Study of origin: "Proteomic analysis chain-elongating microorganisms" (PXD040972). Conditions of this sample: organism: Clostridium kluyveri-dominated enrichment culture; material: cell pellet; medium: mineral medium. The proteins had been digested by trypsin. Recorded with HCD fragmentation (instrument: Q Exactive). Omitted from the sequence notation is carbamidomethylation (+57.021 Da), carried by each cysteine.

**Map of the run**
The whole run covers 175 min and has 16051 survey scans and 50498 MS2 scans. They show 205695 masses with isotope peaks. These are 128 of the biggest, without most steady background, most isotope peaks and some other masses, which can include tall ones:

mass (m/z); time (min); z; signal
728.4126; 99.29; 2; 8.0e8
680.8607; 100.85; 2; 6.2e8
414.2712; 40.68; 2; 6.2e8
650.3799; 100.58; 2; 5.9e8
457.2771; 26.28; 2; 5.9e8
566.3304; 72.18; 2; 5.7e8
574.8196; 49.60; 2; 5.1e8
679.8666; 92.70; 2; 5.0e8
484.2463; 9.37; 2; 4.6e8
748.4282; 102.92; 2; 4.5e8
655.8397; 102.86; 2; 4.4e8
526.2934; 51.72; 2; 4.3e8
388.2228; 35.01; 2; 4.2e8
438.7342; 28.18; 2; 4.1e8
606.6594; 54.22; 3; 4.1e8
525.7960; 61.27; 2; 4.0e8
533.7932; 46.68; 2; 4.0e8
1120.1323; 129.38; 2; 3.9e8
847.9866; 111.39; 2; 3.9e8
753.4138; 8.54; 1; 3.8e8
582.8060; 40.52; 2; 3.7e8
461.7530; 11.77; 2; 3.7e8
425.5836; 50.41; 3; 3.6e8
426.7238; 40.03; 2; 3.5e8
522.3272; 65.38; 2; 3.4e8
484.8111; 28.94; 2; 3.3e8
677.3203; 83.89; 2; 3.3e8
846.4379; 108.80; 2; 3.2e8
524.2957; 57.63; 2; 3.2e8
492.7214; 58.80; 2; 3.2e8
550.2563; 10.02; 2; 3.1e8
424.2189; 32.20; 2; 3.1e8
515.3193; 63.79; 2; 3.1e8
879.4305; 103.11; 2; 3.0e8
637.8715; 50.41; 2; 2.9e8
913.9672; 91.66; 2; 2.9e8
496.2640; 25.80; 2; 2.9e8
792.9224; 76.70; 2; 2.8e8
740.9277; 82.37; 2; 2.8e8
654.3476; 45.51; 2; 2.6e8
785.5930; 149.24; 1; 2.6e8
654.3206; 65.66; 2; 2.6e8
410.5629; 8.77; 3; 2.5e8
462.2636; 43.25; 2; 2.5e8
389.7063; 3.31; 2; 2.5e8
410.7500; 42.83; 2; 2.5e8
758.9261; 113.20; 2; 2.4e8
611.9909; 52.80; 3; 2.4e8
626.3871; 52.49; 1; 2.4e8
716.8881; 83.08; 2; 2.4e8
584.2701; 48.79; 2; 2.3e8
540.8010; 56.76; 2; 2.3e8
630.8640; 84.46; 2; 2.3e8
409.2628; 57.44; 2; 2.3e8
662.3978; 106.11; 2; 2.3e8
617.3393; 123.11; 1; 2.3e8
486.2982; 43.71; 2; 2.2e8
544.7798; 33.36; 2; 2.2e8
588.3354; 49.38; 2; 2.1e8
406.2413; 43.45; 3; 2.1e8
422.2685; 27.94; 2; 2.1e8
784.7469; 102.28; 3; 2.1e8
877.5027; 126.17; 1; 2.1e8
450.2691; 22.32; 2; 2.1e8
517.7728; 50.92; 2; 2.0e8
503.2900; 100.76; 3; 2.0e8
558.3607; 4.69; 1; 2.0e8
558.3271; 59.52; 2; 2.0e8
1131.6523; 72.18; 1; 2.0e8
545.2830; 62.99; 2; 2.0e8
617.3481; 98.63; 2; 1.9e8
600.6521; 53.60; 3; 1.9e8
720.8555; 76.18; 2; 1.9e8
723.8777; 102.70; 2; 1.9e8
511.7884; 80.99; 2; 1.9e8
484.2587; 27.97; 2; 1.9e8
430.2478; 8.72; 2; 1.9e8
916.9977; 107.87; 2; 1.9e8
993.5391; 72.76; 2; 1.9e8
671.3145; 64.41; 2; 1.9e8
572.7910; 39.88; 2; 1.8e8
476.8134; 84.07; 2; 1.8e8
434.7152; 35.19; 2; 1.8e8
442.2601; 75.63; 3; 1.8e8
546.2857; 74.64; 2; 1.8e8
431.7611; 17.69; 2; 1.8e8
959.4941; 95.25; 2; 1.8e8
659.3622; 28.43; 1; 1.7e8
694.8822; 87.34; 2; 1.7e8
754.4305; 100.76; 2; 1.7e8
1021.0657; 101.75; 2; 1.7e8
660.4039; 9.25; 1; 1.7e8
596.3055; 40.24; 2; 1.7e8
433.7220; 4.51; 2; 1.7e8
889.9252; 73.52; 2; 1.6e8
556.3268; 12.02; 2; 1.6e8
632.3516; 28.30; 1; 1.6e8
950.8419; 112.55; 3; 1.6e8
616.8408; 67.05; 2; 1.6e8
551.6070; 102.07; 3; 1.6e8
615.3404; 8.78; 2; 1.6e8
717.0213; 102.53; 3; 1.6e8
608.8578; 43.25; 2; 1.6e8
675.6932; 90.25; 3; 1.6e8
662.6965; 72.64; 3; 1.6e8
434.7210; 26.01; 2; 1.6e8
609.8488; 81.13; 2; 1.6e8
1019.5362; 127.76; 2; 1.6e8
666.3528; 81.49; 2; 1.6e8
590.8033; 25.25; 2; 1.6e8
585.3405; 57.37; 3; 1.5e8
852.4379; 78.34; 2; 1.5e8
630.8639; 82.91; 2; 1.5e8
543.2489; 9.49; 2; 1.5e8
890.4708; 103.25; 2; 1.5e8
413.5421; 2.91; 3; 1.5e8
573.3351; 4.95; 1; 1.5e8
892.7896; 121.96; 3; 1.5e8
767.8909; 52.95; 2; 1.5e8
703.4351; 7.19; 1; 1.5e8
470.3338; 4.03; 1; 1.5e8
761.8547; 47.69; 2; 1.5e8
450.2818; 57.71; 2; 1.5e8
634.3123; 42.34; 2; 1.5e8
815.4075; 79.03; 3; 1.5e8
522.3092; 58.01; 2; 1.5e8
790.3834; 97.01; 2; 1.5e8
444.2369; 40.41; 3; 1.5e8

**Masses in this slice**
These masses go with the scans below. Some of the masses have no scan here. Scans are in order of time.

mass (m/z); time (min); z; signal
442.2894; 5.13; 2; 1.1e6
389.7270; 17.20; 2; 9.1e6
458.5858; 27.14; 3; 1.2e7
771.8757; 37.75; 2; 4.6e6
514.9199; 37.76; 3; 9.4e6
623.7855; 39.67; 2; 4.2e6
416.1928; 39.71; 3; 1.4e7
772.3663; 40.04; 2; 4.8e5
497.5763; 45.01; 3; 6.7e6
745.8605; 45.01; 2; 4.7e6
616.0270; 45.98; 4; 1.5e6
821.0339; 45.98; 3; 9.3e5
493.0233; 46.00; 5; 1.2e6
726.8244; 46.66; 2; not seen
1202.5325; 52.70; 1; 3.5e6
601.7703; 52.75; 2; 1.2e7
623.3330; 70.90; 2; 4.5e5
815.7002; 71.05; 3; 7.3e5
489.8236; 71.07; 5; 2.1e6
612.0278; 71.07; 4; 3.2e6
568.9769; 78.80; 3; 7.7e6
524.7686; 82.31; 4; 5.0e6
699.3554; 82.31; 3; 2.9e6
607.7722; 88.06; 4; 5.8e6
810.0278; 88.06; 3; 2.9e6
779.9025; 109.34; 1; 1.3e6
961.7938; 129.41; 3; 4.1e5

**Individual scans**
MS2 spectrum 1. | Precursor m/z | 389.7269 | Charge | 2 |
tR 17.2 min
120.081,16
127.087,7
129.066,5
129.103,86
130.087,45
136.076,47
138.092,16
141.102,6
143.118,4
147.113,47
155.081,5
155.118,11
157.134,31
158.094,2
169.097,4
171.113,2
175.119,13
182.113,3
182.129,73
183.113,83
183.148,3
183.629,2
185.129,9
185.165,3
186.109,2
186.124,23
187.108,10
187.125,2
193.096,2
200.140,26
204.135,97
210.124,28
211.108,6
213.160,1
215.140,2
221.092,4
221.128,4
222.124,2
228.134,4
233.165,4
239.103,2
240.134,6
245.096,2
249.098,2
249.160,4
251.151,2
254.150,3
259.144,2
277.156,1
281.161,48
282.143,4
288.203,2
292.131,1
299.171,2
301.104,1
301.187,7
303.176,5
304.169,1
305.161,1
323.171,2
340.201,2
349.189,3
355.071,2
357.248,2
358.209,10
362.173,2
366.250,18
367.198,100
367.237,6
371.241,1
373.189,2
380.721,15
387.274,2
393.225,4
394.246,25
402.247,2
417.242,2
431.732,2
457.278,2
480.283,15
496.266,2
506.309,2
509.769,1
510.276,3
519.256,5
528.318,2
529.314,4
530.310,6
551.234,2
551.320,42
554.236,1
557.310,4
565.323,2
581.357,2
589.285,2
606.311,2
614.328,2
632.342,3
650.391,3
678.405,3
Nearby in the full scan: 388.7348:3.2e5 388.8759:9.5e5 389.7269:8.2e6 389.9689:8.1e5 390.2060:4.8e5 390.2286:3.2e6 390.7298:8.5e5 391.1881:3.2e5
Best hit: QVAIYGK (0.99)
Ions assigned:
367.198: y3
204.135: y2
129.103: y1-H2O
281.161: b3-H2O
147.113: y1
136.076: imm Y
130.087: y1-NH3
551.320: y5
157.134: int(AI-CO)
210.124: b2-H2O
200.140: a2
394.246: b4-H2O
186.124: y2-H2O
480.283: y4
380.721: precursor-H2O(2+)
187.108: y2-NH3
185.129: int(AI)
211.108: b2-NH3
282.143: b3-NH3
249.160: int(IY-CO)
557.310: b5-H2O
143.118: int(VA-CO)
221.092: int(YG)
228.134: b2
632.342: b6
349.189: y3-H2O
650.391: y6
614.328: b6-H2O
299.171: b3
193.096: int(YG-CO)
171.113: int(VA)
277.156: int(IY)

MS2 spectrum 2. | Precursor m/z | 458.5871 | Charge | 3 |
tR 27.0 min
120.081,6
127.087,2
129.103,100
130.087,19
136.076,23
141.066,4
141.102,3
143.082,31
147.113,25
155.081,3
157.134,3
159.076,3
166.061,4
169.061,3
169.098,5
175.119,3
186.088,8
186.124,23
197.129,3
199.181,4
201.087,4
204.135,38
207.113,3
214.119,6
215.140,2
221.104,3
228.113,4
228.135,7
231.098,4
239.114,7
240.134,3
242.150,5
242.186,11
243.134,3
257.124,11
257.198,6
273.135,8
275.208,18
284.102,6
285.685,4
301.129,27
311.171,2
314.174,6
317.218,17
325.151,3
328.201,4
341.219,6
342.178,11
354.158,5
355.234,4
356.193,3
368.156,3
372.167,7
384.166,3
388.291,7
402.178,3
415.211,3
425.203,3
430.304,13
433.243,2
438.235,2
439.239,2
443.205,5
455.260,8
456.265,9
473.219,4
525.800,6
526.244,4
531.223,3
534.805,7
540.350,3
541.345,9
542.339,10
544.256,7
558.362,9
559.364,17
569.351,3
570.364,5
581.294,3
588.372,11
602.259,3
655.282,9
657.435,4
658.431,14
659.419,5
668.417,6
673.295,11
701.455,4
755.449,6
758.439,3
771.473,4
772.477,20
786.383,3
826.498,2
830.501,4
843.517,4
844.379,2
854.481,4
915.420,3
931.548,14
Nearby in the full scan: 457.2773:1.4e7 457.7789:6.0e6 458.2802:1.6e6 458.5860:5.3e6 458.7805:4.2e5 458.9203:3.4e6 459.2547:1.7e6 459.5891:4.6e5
Best hit: AAYHTEIEALKK (0.99)
Ions assigned:
129.103: y1-H2O
143.082: b2
147.113: y1
136.076: imm Y
130.087: y1-NH3
275.208: y2
931.548: y8
673.295: b6
588.372: y5
655.282: b6-H2O
388.291: y3
544.256: b5
372.167: int(AYH)
534.805: y9(2+)
525.800: y9-H2O(2+)
314.174: int(IEA)
257.198: y2-H2O
443.205: b4
570.364: y5-H2O
526.244: b5-H2O
285.685: y5-H2O(2+)
830.501: y7
701.455: y6
402.178: int(YHT)
915.420: b8
368.156: int(HTE)
531.223: int(YHTE)
786.383: b7
384.166: int(YHT-H2O)
415.211: a4
Probably mixed in: AANVQLIGK, charge 2, m/z 457.28; its peaks: y2 204.135, b3 257.124, y3 317.218, b4 356.193, y4 430.304, y5 558.362, y6 657.435, y7 771.473

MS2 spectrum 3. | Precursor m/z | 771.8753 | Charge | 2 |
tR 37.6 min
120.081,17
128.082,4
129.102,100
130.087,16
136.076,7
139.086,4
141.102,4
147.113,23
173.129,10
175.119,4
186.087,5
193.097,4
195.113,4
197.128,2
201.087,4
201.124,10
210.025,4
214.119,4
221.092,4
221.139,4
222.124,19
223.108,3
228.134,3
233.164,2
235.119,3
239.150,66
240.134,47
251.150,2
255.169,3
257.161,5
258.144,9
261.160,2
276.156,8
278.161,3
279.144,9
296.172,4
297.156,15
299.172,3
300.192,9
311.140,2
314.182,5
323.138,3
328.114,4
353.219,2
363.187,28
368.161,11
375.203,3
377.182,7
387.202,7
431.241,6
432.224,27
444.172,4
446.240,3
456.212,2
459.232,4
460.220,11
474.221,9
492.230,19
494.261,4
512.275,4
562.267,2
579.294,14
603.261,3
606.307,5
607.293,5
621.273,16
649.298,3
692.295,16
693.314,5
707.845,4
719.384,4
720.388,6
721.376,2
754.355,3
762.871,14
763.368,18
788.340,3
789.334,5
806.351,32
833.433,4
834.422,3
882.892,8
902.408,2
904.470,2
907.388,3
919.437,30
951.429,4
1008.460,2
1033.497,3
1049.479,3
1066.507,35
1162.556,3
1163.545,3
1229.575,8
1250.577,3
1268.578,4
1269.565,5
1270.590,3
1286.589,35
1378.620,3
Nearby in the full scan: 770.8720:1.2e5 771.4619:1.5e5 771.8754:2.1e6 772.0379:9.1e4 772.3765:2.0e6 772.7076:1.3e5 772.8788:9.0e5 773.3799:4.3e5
Best hit: QKGYFLNAEESEK (0.99)
Ions assigned:
129.102: y1-H2O
239.150: b2-H2O
240.134: b2-NH3
1286.589: y11
1066.507: y9
806.351: y7
919.437: y8
363.187: y3
147.113: y1
492.230: y4
763.368: precursor-NH3(2+)
120.081: imm F
621.273: y5
130.087: y1-NH3
297.156: b3-NH3
762.871: precursor-H2O(2+)
460.220: y8(2+)
368.161: int(GYF)
258.144: y2-H2O
474.221: y4-H2O
1229.575: y10
276.156: y2
136.076: imm Y
186.087: int(NA)
314.182: b3
606.307: b5-H2O
257.161: b2
607.293: b5-NH3
1269.565: y11-NH3
193.097: int(GY-CO)
296.172: b3-H2O
459.232: b4-H2O
444.172: int(NAEE)
719.384: b6-H2O
1268.578: y11-H2O
221.092: int(GY)
833.433: b7-H2O
707.845: y12(2+)
201.087: int(AE)
603.261: y5-H2O
1162.556: b10-H2O
1250.577: b11-NH3
446.240: int(FLNA)
228.134: int(LN)
375.203: int(FLN)
1163.545: b10-NH3
1378.620: b12-H2O
1049.479: y9-NH3
788.340: y7-H2O
299.172: int(LNA)
834.422: b7-NH3
902.408: y8-NH3
261.160: int(FL)
311.140: int(YF)
904.470: b8-H2O
233.164: int(FL-CO)

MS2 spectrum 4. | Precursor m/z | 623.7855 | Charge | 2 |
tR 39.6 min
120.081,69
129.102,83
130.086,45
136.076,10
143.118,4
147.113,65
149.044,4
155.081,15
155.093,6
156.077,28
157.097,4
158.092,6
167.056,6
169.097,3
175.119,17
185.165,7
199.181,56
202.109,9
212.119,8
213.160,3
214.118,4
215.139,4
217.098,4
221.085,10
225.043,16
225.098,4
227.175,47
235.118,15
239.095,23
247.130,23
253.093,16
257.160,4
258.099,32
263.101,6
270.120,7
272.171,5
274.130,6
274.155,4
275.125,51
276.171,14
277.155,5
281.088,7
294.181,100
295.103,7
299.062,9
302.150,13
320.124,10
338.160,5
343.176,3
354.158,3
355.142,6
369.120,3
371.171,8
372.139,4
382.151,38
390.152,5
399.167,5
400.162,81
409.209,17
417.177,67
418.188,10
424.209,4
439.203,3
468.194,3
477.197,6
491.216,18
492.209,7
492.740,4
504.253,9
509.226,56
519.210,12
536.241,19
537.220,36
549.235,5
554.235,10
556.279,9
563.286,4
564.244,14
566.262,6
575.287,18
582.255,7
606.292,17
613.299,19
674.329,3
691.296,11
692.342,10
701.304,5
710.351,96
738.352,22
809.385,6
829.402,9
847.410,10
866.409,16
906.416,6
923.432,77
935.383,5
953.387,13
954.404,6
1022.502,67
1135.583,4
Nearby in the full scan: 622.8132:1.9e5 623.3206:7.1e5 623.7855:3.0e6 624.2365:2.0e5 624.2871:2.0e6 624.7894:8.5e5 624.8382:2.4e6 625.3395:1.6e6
Best hit: FDHHPGFDFK (0.99)
Ions assigned:
294.181: y2
710.351: y6
129.102: y1-H2O
400.162: b3
120.081: imm F
417.177: int(PGFD)
147.113: y1
509.226: a4
130.086: y1-NH3
382.151: b3-H2O
537.220: b4
613.299: y5
409.209: y3
276.171: y2-H2O
564.244: int(PGFDF)
953.387: b8
302.150: int(PGF)
519.210: b4-H2O
691.296: b6
692.342: y6-H2O
847.410: y7
320.124: int(GFD)
829.402: y7-H2O
556.279: y4
477.197: b8(2+)
263.101: b2
390.152: int(DHH)
277.155: y2-NH3
935.383: b8-H2O
492.740: y8(2+)
424.209: y7(2+)
468.194: b8-H2O(2+)

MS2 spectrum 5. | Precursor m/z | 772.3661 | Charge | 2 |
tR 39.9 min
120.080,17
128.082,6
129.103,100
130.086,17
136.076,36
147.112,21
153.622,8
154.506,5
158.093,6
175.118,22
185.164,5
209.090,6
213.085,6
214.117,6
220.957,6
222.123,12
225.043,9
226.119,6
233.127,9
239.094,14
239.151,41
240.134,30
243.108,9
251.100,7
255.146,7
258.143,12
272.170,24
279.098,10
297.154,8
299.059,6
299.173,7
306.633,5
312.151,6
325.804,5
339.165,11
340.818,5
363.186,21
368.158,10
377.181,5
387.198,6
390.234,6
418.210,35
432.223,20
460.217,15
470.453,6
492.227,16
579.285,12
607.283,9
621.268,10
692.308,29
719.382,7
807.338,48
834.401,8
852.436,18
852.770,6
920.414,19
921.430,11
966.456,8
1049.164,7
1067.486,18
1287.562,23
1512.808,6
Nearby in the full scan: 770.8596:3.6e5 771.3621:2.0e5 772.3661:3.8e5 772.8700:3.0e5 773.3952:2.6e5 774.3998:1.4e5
Against scan 3, the neutral mass is about 0.98 Da heavier. Shared peaks include scan 3's y1, y3, y4 and y5. Moved by the same mass: that scan's y7 to 807.338, y8 to 920.414, y9 to 1067.486, y11 to 1287.562.
Best hit: QKGYFLN(+0.98)AEESEK (0.99)
Ions assigned:
129.103: y1-H2O
807.338: y7
239.151: b2-H2O
136.076: imm Y
240.134: b2-NH3
692.308: y6
1287.562: y11
147.112: y1
363.186: y3
920.414: y8
1067.486: y9
130.086: y1-NH3
120.080: imm F
492.227: y4
460.217: b4-NH3
258.143: y2-H2O
621.268: y5
368.158: int(GYF)
607.283: b5-NH3
297.154: b3-NH3
834.401: b7-H2O
719.382: b6-H2O

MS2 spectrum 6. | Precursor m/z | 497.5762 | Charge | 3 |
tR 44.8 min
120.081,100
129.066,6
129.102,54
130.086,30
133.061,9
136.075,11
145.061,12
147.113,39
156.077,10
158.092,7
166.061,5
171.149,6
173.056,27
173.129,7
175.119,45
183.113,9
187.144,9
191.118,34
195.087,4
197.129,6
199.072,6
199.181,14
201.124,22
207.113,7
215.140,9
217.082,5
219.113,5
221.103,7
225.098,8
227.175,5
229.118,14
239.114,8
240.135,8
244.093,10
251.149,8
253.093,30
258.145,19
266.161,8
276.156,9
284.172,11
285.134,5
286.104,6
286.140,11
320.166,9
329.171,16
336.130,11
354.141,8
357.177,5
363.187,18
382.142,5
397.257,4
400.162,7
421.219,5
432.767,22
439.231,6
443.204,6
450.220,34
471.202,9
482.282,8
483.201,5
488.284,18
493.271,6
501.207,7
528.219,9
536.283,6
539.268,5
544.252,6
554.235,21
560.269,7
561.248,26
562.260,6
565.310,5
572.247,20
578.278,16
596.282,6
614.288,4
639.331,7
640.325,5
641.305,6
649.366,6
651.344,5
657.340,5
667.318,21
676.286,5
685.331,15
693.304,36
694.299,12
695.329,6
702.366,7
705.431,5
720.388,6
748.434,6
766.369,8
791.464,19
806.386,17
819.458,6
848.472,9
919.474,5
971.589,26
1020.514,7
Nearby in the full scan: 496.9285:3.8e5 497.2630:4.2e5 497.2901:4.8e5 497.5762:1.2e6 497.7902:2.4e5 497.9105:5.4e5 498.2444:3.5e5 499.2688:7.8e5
Best hit: AFDHTILDQSSEK (0.99)
Ions assigned:
120.081: imm F
129.102: y1-H2O
147.113: y1
693.304: y6
450.220: y4
191.118: a2
130.086: y1-NH3
561.248: y5-NH3
667.318: b6-H2O
554.235: b5-H2O
572.247: b5
258.145: y2-H2O
363.187: y3
806.386: y7
578.278: y5
685.331: b6
336.130: int(DHT-H2O)
276.156: y2
471.202: b4
354.141: int(DHT)
400.162: int(FDH)
560.269: y5-H2O
501.207: int(FDHT)
1020.514: y9
544.252: a5
443.204: a4
919.474: y8
219.113: b2
676.286: y6-NH3
357.177: int(LDQ)
657.340: a6

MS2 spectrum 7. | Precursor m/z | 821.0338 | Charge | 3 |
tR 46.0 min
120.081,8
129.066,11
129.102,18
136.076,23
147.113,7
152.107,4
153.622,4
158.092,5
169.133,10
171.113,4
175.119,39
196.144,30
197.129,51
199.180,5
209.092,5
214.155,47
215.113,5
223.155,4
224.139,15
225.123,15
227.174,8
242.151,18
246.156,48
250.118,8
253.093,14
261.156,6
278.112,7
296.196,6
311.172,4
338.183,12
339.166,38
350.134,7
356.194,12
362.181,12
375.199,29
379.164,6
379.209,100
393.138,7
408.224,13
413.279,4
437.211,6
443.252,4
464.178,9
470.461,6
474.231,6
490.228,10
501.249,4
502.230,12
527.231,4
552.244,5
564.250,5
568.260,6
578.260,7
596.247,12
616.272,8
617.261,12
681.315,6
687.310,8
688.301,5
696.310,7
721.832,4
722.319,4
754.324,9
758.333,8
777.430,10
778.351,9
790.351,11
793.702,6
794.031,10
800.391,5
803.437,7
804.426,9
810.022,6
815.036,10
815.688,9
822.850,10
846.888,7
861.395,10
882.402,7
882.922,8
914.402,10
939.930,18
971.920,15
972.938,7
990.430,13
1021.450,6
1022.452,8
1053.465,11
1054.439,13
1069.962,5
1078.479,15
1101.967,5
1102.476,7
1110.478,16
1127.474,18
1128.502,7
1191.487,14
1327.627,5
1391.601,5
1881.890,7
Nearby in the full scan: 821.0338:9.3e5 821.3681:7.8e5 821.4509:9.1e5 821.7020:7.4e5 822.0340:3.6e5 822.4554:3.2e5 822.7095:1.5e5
Best hit: QLNYDAIHDTVHEM(+15.99)CKDEAR (0.99)
Ions assigned:
246.156: y2
214.155: a2
175.119: y1
339.166: b3-NH3
375.199: y3
136.076: imm Y
939.930: y16-CH4SO(2+)
242.151: b2
1110.478: y18(2+)
1078.479: y18-CH4SO(2+)
224.139: b2-H2O
225.123: b2-NH3
971.920: y16(2+)
1191.487: y9
253.093: int(HD)
990.430: y8-CH4SO
1054.439: y8
338.183: b3-H2O
617.261: b5-NH3
502.230: b4-NH3
596.247: y9(2+)
356.194: b3
1053.465: y17(2+)
815.036: precursor-H2O(3+)
490.228: y4
861.395: y7-CH4SO
914.402: y15(2+)
778.351: y6
464.178: int(NYDA)
616.272: b5-H2O
687.310: b6-H2O
250.118: int(NY-CO)
696.310: y11(2+)
278.112: int(NY)
350.134: int(YDA)
1102.476: y18-NH3(2+) M+1
1021.450: y17-CH4SO(2+)
564.250: y9-CH4SO(2+)
688.301: b6-NH3
1391.601: y11
158.092: y1-NH3
1101.967: y18-NH3(2+)
800.391: b7-H2O
527.231: b9-NH3(2+)
501.249: b4-H2O

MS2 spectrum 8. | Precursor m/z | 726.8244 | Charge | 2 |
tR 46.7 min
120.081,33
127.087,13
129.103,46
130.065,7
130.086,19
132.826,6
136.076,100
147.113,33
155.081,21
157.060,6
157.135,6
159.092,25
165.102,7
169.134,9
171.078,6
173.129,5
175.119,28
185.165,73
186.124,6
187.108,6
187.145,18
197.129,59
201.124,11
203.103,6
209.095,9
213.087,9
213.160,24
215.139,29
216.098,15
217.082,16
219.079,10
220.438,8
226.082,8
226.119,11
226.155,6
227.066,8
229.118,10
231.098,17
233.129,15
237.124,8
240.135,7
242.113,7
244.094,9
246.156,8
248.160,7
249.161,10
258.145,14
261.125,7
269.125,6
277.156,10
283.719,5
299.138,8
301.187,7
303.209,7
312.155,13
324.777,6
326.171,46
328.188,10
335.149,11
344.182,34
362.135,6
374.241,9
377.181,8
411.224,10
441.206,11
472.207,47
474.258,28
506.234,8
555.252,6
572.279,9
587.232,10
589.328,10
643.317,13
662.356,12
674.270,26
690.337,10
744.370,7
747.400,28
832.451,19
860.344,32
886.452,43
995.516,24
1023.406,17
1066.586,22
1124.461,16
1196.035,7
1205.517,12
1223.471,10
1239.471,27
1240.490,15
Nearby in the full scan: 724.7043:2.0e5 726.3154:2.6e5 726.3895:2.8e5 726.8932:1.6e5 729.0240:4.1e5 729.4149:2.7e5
Best hit: VIDTYWSDHCR via the M+1 peak (0.99)
Ions assigned:
136.076: imm Y
185.165: a2
472.207: y3
860.344: y6
175.119: y1
1239.471: y9
674.270: y5
159.092: imm W
213.160: b2
1023.406: y7
1124.461: y8
335.149: y2
587.232: y4
411.224: b4-H2O
328.188: b3

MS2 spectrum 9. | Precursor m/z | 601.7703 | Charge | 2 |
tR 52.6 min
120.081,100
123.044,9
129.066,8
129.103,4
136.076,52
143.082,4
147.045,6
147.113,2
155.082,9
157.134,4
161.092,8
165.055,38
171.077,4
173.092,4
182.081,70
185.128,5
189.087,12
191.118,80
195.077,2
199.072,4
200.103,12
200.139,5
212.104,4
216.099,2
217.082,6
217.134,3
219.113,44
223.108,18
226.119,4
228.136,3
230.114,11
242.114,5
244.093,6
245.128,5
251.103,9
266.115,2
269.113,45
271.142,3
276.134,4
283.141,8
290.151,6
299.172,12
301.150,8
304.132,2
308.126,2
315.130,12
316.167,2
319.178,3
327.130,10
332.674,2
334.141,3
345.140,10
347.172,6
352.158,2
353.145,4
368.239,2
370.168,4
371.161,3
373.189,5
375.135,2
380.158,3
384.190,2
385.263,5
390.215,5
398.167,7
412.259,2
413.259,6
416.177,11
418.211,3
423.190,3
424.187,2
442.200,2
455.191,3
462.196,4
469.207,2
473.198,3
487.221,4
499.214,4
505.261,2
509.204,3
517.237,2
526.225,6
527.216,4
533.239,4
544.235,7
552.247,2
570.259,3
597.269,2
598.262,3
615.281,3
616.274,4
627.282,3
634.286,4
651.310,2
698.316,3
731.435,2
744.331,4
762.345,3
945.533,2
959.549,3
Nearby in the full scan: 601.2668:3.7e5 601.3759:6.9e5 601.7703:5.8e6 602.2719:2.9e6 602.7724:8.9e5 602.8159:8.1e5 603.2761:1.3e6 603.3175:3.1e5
Best hit: AFAGADTQATSY (0.99)
Ions assigned:
120.081: imm F
191.118: a2
182.081: y1
136.076: imm Y
269.113: y2
219.113: b2
189.087: int(TS)
315.130: int(AGAD)
200.103: int(QA)
230.114: int(TQ)
416.177: int(ADTQ)
345.140: int(DTQ)
327.130: int(DTQ-H2O)
251.103: y2-H2O
155.082: int(AT-H2O)
161.092: int(TS-CO)
129.066: int(AG)
283.141: int(TQA-H2O)
301.150: int(TQA)
244.093: int(GAD)
290.151: b3
347.172: b4
217.082: int(DT)
390.215: a5
533.239: b6
171.077: int(TS-H2O)
212.104: int(TQ-H2O)
634.286: b7
199.072: int(DT-H2O)
276.134: int(FAG)
616.274: b7-H2O
370.168: y3
173.092: int(AT)
744.331: b8-H2O
762.345: b8
423.190: y4-H2O
418.211: b5
319.178: a4

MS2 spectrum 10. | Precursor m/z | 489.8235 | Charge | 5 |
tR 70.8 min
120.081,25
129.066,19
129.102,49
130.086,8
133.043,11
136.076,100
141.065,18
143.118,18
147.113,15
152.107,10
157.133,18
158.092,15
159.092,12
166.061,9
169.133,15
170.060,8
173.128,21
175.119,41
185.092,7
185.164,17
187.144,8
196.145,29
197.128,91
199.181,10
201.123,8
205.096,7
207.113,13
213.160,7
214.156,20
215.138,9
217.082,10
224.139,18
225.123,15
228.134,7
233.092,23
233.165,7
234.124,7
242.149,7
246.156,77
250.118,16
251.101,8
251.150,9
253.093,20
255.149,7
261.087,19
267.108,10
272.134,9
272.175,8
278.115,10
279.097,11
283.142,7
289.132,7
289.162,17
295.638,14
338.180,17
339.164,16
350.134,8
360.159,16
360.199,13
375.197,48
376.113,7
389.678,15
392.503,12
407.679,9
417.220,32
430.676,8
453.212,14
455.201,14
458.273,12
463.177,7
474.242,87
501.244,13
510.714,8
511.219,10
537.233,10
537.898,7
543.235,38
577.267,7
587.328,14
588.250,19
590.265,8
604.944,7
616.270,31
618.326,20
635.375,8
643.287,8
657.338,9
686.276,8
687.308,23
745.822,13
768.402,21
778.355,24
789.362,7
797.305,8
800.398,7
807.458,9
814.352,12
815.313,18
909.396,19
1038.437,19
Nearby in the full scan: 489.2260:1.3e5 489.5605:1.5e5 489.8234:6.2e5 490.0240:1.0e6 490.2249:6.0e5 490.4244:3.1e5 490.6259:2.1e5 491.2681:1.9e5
Compared with scan 7, the neutral mass is about 16.00 Da lighter. The peaks in common include scan 7's b2, y1, y2, y3 and y6. Moved by the same mass, divided by the ion's charge: scan 7's y8 to 1038.437, y9(2+) to 588.250.
Best hit: QLNYDAIHDTVHEMCKDEAR (0.99)
Ions assigned:
136.076: imm Y
246.156: y2
375.197: y3
175.119: y1
543.235: y13(3+)
616.270: b5-H2O
778.355: y6
687.308: b6-H2O
618.326: y5
214.156: a2
588.250: y9(2+)
1038.437: y8
909.396: y7
224.139: b2-H2O
338.180: b3-H2O
339.164: b3-NH3
225.123: b2-NH3
158.092: y1-NH3
389.678: y6(2+)
455.201: y7(2+)
453.212: int(HDTV)
745.822: y12(2+)
501.244: b4-H2O
392.503: y9(3+)
814.352: y13(2+)
133.043: imm C(cam)
511.219: y8-H2O(2+) M+1
350.134: int(YDA)
510.714: y8-H2O(2+)
800.398: b7-H2O
242.149: b2
577.267: b10-H2O(2+)

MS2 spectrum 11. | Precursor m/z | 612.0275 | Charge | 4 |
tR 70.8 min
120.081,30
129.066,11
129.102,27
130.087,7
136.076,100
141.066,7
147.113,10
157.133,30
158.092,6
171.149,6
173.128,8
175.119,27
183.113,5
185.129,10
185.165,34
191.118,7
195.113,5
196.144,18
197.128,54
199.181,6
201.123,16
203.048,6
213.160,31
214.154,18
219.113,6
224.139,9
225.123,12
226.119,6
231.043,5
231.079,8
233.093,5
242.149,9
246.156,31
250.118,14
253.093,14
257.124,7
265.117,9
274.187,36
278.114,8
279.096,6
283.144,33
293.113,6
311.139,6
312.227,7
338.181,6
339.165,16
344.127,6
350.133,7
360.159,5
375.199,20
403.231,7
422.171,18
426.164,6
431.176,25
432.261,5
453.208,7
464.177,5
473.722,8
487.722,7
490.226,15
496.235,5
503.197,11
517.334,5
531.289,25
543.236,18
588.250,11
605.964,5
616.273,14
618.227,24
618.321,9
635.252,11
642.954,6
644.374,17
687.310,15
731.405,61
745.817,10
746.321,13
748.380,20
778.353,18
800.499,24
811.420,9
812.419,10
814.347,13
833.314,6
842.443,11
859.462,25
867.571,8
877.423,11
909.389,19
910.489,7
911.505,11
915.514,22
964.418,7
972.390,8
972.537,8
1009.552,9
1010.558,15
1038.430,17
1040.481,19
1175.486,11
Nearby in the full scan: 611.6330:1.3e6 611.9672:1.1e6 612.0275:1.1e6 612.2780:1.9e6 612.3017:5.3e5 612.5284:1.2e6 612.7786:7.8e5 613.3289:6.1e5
The same neutral mass as scan 10, in a different charge state and at about the same time. The peaks in common include scan 10's y5, y6, y7, y8, y9(2+), y12(2+), y13(2+) and y13(3+).
Best hit: QLNYDAIHDTVHEMCKDEAR (0.99)
Ions assigned:
136.076: imm Y
246.156: y2
175.119: y1
375.199: y3
909.389: y7
543.236: y13(3+)
778.353: y6
214.154: a2
1038.430: y8
339.165: b3-NH3
687.310: b6-H2O
490.226: y4
616.273: b5-H2O
814.347: y13(2+)
746.321: y12(2+) M+1
225.123: b2-NH3
1175.486: y9
588.250: y9(2+)
745.817: y12(2+)
242.149: b2
224.139: b2-H2O
618.321: y5
350.133: int(YDA)
453.208: int(HDTV)
338.181: b3-H2O
158.092: y1-NH3
642.954: y16(3+)
464.177: int(NYDA)

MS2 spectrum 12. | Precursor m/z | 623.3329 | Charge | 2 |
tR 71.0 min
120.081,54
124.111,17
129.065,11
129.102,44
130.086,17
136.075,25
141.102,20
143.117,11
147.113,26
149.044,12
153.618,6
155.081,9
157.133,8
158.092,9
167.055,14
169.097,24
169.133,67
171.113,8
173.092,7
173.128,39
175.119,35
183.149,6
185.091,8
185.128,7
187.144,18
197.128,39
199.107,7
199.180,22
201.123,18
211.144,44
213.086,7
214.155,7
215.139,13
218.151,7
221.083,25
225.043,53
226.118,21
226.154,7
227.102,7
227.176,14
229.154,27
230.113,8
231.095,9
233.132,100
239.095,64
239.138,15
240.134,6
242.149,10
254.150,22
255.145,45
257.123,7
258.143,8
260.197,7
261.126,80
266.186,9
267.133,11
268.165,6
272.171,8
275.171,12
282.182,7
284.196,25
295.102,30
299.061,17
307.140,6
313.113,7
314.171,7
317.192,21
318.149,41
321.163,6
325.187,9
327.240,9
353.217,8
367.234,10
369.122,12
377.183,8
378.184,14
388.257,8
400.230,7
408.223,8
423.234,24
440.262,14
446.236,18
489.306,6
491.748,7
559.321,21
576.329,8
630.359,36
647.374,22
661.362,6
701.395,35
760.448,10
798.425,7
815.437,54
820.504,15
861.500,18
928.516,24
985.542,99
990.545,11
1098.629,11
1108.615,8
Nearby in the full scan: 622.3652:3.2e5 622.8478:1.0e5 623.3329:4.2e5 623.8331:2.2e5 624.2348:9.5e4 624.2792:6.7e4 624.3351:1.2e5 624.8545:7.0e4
Best hit: M(+15.99)LGLNAAIEAAR (0.99)
Ions assigned:
233.132: a2
985.542: y10
261.126: b2
815.437: y8
318.149: b3
197.128: b2-CH4SO
630.359: y6
701.395: y7
175.119: y1
284.196: int(LGL)
928.516: y9
254.150: b3-CH4SO
559.321: y5
317.192: y3
446.236: y4
1098.629: y11
367.234: b4-CH4SO
158.092: y1-NH3
408.223: y8(2+)
257.123: int(NAA)
314.171: int(AIE)

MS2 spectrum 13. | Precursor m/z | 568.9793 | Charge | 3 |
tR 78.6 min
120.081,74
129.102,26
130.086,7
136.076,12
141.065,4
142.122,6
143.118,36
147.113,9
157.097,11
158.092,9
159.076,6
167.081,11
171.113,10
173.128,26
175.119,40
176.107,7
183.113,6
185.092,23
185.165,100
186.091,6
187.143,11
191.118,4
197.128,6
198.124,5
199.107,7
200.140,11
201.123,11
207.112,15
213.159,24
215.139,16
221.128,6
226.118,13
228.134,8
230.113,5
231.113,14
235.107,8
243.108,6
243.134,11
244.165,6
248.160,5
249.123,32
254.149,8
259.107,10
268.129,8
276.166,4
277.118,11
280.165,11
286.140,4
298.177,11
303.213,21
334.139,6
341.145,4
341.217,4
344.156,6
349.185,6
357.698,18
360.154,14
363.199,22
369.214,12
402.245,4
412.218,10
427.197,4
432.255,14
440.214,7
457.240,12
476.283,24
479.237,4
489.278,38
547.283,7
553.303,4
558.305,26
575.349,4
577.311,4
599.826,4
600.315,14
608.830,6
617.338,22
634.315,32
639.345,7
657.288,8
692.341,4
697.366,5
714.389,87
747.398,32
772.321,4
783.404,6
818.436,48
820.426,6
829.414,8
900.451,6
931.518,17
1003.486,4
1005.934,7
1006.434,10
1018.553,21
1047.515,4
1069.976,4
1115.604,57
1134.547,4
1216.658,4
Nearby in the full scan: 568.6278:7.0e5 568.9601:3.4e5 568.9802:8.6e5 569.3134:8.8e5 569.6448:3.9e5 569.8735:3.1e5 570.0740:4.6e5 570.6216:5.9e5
Best hit: VIEFTPSIALSDEKR (0.99)
Ions assigned:
185.165: a2
120.081: imm F
1115.604: y10
818.436: y7
175.119: y1
747.398: y6
634.315: y5
249.123: int(FT)
558.305: y10(2+)
173.128: int(SI-CO)
213.159: b2
185.092: int(PS)
303.213: y2
1018.553: y9
931.518: y8
215.139: int(IE-CO)
432.255: y3
231.113: int(FT-H2O)
600.315: y11-NH3(2+)
369.214: int(PSIA)
277.118: int(EF)
167.081: int(PS-H2O)
201.123: int(SI)
243.134: int(IE)
280.165: int(PSI-H2O)
157.097: int(PS-CO)
298.177: int(PSI)
171.113: int(TP-CO)
259.107: int(EF-H2O)
158.092: y1-NH3
268.129: int(TPS-H2O)
199.107: int(TP)
547.283: y4
608.830: y11(2+)
221.128: int(FT-CO)
183.113: int(SI-H2O)
599.826: y11-H2O(2+)
1216.658: y11
286.140: int(TPS)

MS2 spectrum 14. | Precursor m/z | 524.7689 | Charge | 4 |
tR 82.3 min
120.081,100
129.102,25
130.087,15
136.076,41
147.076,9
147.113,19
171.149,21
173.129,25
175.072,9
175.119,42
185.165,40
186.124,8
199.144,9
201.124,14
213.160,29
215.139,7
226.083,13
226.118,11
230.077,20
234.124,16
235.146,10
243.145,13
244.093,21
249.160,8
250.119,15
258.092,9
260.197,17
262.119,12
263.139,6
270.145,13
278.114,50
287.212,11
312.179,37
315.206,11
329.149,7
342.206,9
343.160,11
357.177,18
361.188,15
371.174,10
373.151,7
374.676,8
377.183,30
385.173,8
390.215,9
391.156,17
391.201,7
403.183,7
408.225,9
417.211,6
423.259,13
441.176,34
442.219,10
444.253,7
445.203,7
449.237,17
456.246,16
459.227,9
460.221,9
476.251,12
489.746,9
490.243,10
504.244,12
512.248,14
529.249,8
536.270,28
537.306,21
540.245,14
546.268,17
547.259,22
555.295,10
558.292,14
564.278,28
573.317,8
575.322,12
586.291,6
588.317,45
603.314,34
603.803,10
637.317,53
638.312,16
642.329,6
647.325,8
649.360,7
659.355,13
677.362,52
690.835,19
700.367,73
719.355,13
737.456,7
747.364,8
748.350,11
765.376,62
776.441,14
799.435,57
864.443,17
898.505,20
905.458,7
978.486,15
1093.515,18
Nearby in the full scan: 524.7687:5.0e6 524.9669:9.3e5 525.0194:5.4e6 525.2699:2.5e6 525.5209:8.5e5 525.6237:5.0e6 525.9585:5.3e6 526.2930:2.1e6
Best hit: VLENFISSLDNVQTSHHR (0.99)
Ions assigned:
120.081: imm F
765.376: y6
637.317: y5
175.119: y1
185.165: a2
312.179: y2
603.314: b5
213.160: b2
536.270: y4
547.259: y9(2+)
690.835: y12(2+)
1093.515: y9
357.177: int(LEN)
449.237: y3
864.443: y7
638.312: y11-H2O(2+)
456.246: b4
978.486: y8
504.244: int(LENF)
575.322: a5
748.350: y6-NH3
343.160: int(LDN)
603.803: y10(2+)
490.243: y8(2+) M+1
342.206: b3
489.746: y8(2+)
647.325: y11(2+)
374.676: y6-NH3(2+)
403.183: int(SSLD)
586.291: b5-NH3

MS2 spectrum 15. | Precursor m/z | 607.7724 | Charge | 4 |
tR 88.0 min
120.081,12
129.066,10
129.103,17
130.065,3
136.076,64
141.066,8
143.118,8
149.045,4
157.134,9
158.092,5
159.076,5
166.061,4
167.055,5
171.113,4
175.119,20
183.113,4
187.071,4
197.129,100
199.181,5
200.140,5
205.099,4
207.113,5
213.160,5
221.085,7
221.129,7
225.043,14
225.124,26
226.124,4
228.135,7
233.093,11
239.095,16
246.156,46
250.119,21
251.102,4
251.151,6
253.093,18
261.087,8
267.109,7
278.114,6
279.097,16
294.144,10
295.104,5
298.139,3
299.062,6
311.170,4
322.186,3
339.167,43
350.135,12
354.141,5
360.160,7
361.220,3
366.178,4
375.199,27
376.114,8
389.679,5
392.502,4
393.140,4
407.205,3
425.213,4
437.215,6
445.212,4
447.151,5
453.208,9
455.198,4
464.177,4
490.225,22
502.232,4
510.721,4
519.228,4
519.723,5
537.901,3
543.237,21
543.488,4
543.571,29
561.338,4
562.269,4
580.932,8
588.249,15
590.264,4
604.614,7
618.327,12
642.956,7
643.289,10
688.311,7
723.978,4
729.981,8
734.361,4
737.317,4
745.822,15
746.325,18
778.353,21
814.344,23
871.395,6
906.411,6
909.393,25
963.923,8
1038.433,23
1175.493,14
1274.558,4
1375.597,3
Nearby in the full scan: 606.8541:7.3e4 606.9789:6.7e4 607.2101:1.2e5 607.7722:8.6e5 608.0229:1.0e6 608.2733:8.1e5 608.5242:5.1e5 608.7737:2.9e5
Compared with scan 11, the neutral mass is about 17.02 Da lighter. Recurring here: scan 11's y7, y8, y9, y9(2+), y12(2+), y13(2+), y13(3+) and y16(3+). Shifted by that mass: scan 11's b2 to 225.124.
Best hit: (-17.03)-QLNYDAIHDTVHEMCKDEAR (0.99)
Ions assigned:
197.129: a2
136.076: imm Y
246.156: y2
339.167: b3
543.571: y13(3+) M+1
375.199: y3
225.124: b2
909.393: y7
814.344: y13(2+)
1038.433: y8
490.225: y4
543.237: y13(3+)
250.119: int(NY-CO)
778.353: y6
175.119: y1
746.325: y12(2+) M+1
253.093: int(HD)
279.097: int(YD)
588.249: y9(2+)
745.822: y12(2+)
1175.493: y9
618.327: y5
350.135: int(YDA)
643.289: y16(3+) M+1
453.208: int(HDTV)
580.932: y14(3+)
963.923: y16(2+)
604.614: y15(3+)
267.109: int(HE)
688.311: y11(2+)
228.135: int(LN)
642.956: y16(3+)
251.151: int(IH)
906.411: y15(2+)
437.215: int(DAIH)
278.114: int(NY)
354.141: int(HDT)
200.140: int(LN-CO)
389.679: y6(2+)
519.723: y8(2+)
158.092: y1-NH3
159.076: int(DA-CO)
207.113: b2-H2O
251.102: int(YD-CO)
510.721: y8-H2O(2+)
226.124: b2 M+1
1274.558: y10
455.198: y7(2+)
187.071: int(DA)
737.317: y12-NH3(2+)
464.177: int(NYDA)
311.170: a3
393.140: int(NYD)
366.178: int(IHD)
502.232: b4
392.502: y9(3+)
322.186: int(AIH)
1375.597: y11

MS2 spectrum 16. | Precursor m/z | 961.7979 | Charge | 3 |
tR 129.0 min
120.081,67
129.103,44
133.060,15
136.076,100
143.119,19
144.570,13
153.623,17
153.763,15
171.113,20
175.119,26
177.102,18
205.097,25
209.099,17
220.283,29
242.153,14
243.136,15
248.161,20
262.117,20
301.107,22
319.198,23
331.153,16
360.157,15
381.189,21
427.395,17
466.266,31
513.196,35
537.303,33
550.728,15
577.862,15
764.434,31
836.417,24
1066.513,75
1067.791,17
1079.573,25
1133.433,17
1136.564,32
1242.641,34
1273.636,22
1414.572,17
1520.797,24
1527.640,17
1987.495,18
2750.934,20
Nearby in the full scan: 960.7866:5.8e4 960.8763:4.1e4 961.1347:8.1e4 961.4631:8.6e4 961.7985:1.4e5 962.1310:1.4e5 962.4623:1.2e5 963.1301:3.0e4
Best hit: FPDFTTPDESYGGLIYSDLGAVAFATK via the M+1 peak (0.90)
Ions assigned:
136.076: imm Y
120.081: imm F
129.103: y1-H2O
1242.641: y12
537.303: y5
466.266: y4
764.434: y8
1079.573: y11
319.198: y3
248.161: y2
1414.572: b13
360.157: b3

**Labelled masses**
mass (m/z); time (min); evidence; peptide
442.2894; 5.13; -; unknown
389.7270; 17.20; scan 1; QVAIYGK
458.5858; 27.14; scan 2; AAYHTEIEALKK
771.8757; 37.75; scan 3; QKGYFLNAEESEK
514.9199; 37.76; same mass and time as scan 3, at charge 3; QKGYFLNAEESEK
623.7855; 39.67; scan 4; FDHHPGFDFK
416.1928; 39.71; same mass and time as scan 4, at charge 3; FDHHPGFDFK
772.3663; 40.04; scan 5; QKGYFLN(+0.98)AEESEK
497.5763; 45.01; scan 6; AFDHTILDQSSEK
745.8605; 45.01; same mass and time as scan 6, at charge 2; AFDHTILDQSSEK
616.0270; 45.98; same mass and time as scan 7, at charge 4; QLNYDAIHDTVHEM(+15.99)CKDEAR
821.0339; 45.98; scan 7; QLNYDAIHDTVHEM(+15.99)CKDEAR
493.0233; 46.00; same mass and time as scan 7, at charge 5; QLNYDAIHDTVHEM(+15.99)CKDEAR
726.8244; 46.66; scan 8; VIDTYWSDHCR via the M+1 peak
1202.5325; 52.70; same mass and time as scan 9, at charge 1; AFAGADTQATSY
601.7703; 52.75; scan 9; AFAGADTQATSY
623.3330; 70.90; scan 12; M(+15.99)LGLNAAIEAAR
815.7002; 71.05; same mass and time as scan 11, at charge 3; QLNYDAIHDTVHEMCKDEAR
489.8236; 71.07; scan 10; QLNYDAIHDTVHEMCKDEAR
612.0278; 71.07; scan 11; QLNYDAIHDTVHEMCKDEAR
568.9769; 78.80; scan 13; VIEFTPSIALSDEKR
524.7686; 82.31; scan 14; VLENFISSLDNVQTSHHR
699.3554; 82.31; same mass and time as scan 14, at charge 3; VLENFISSLDNVQTSHHR
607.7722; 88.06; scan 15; (-17.03)-QLNYDAIHDTVHEMCKDEAR
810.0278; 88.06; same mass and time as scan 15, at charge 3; (-17.03)-QLNYDAIHDTVHEMCKDEAR
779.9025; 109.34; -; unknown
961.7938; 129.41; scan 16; FPDFTTPDESYGGLIYSDLGAVAFATK via the M+1 peak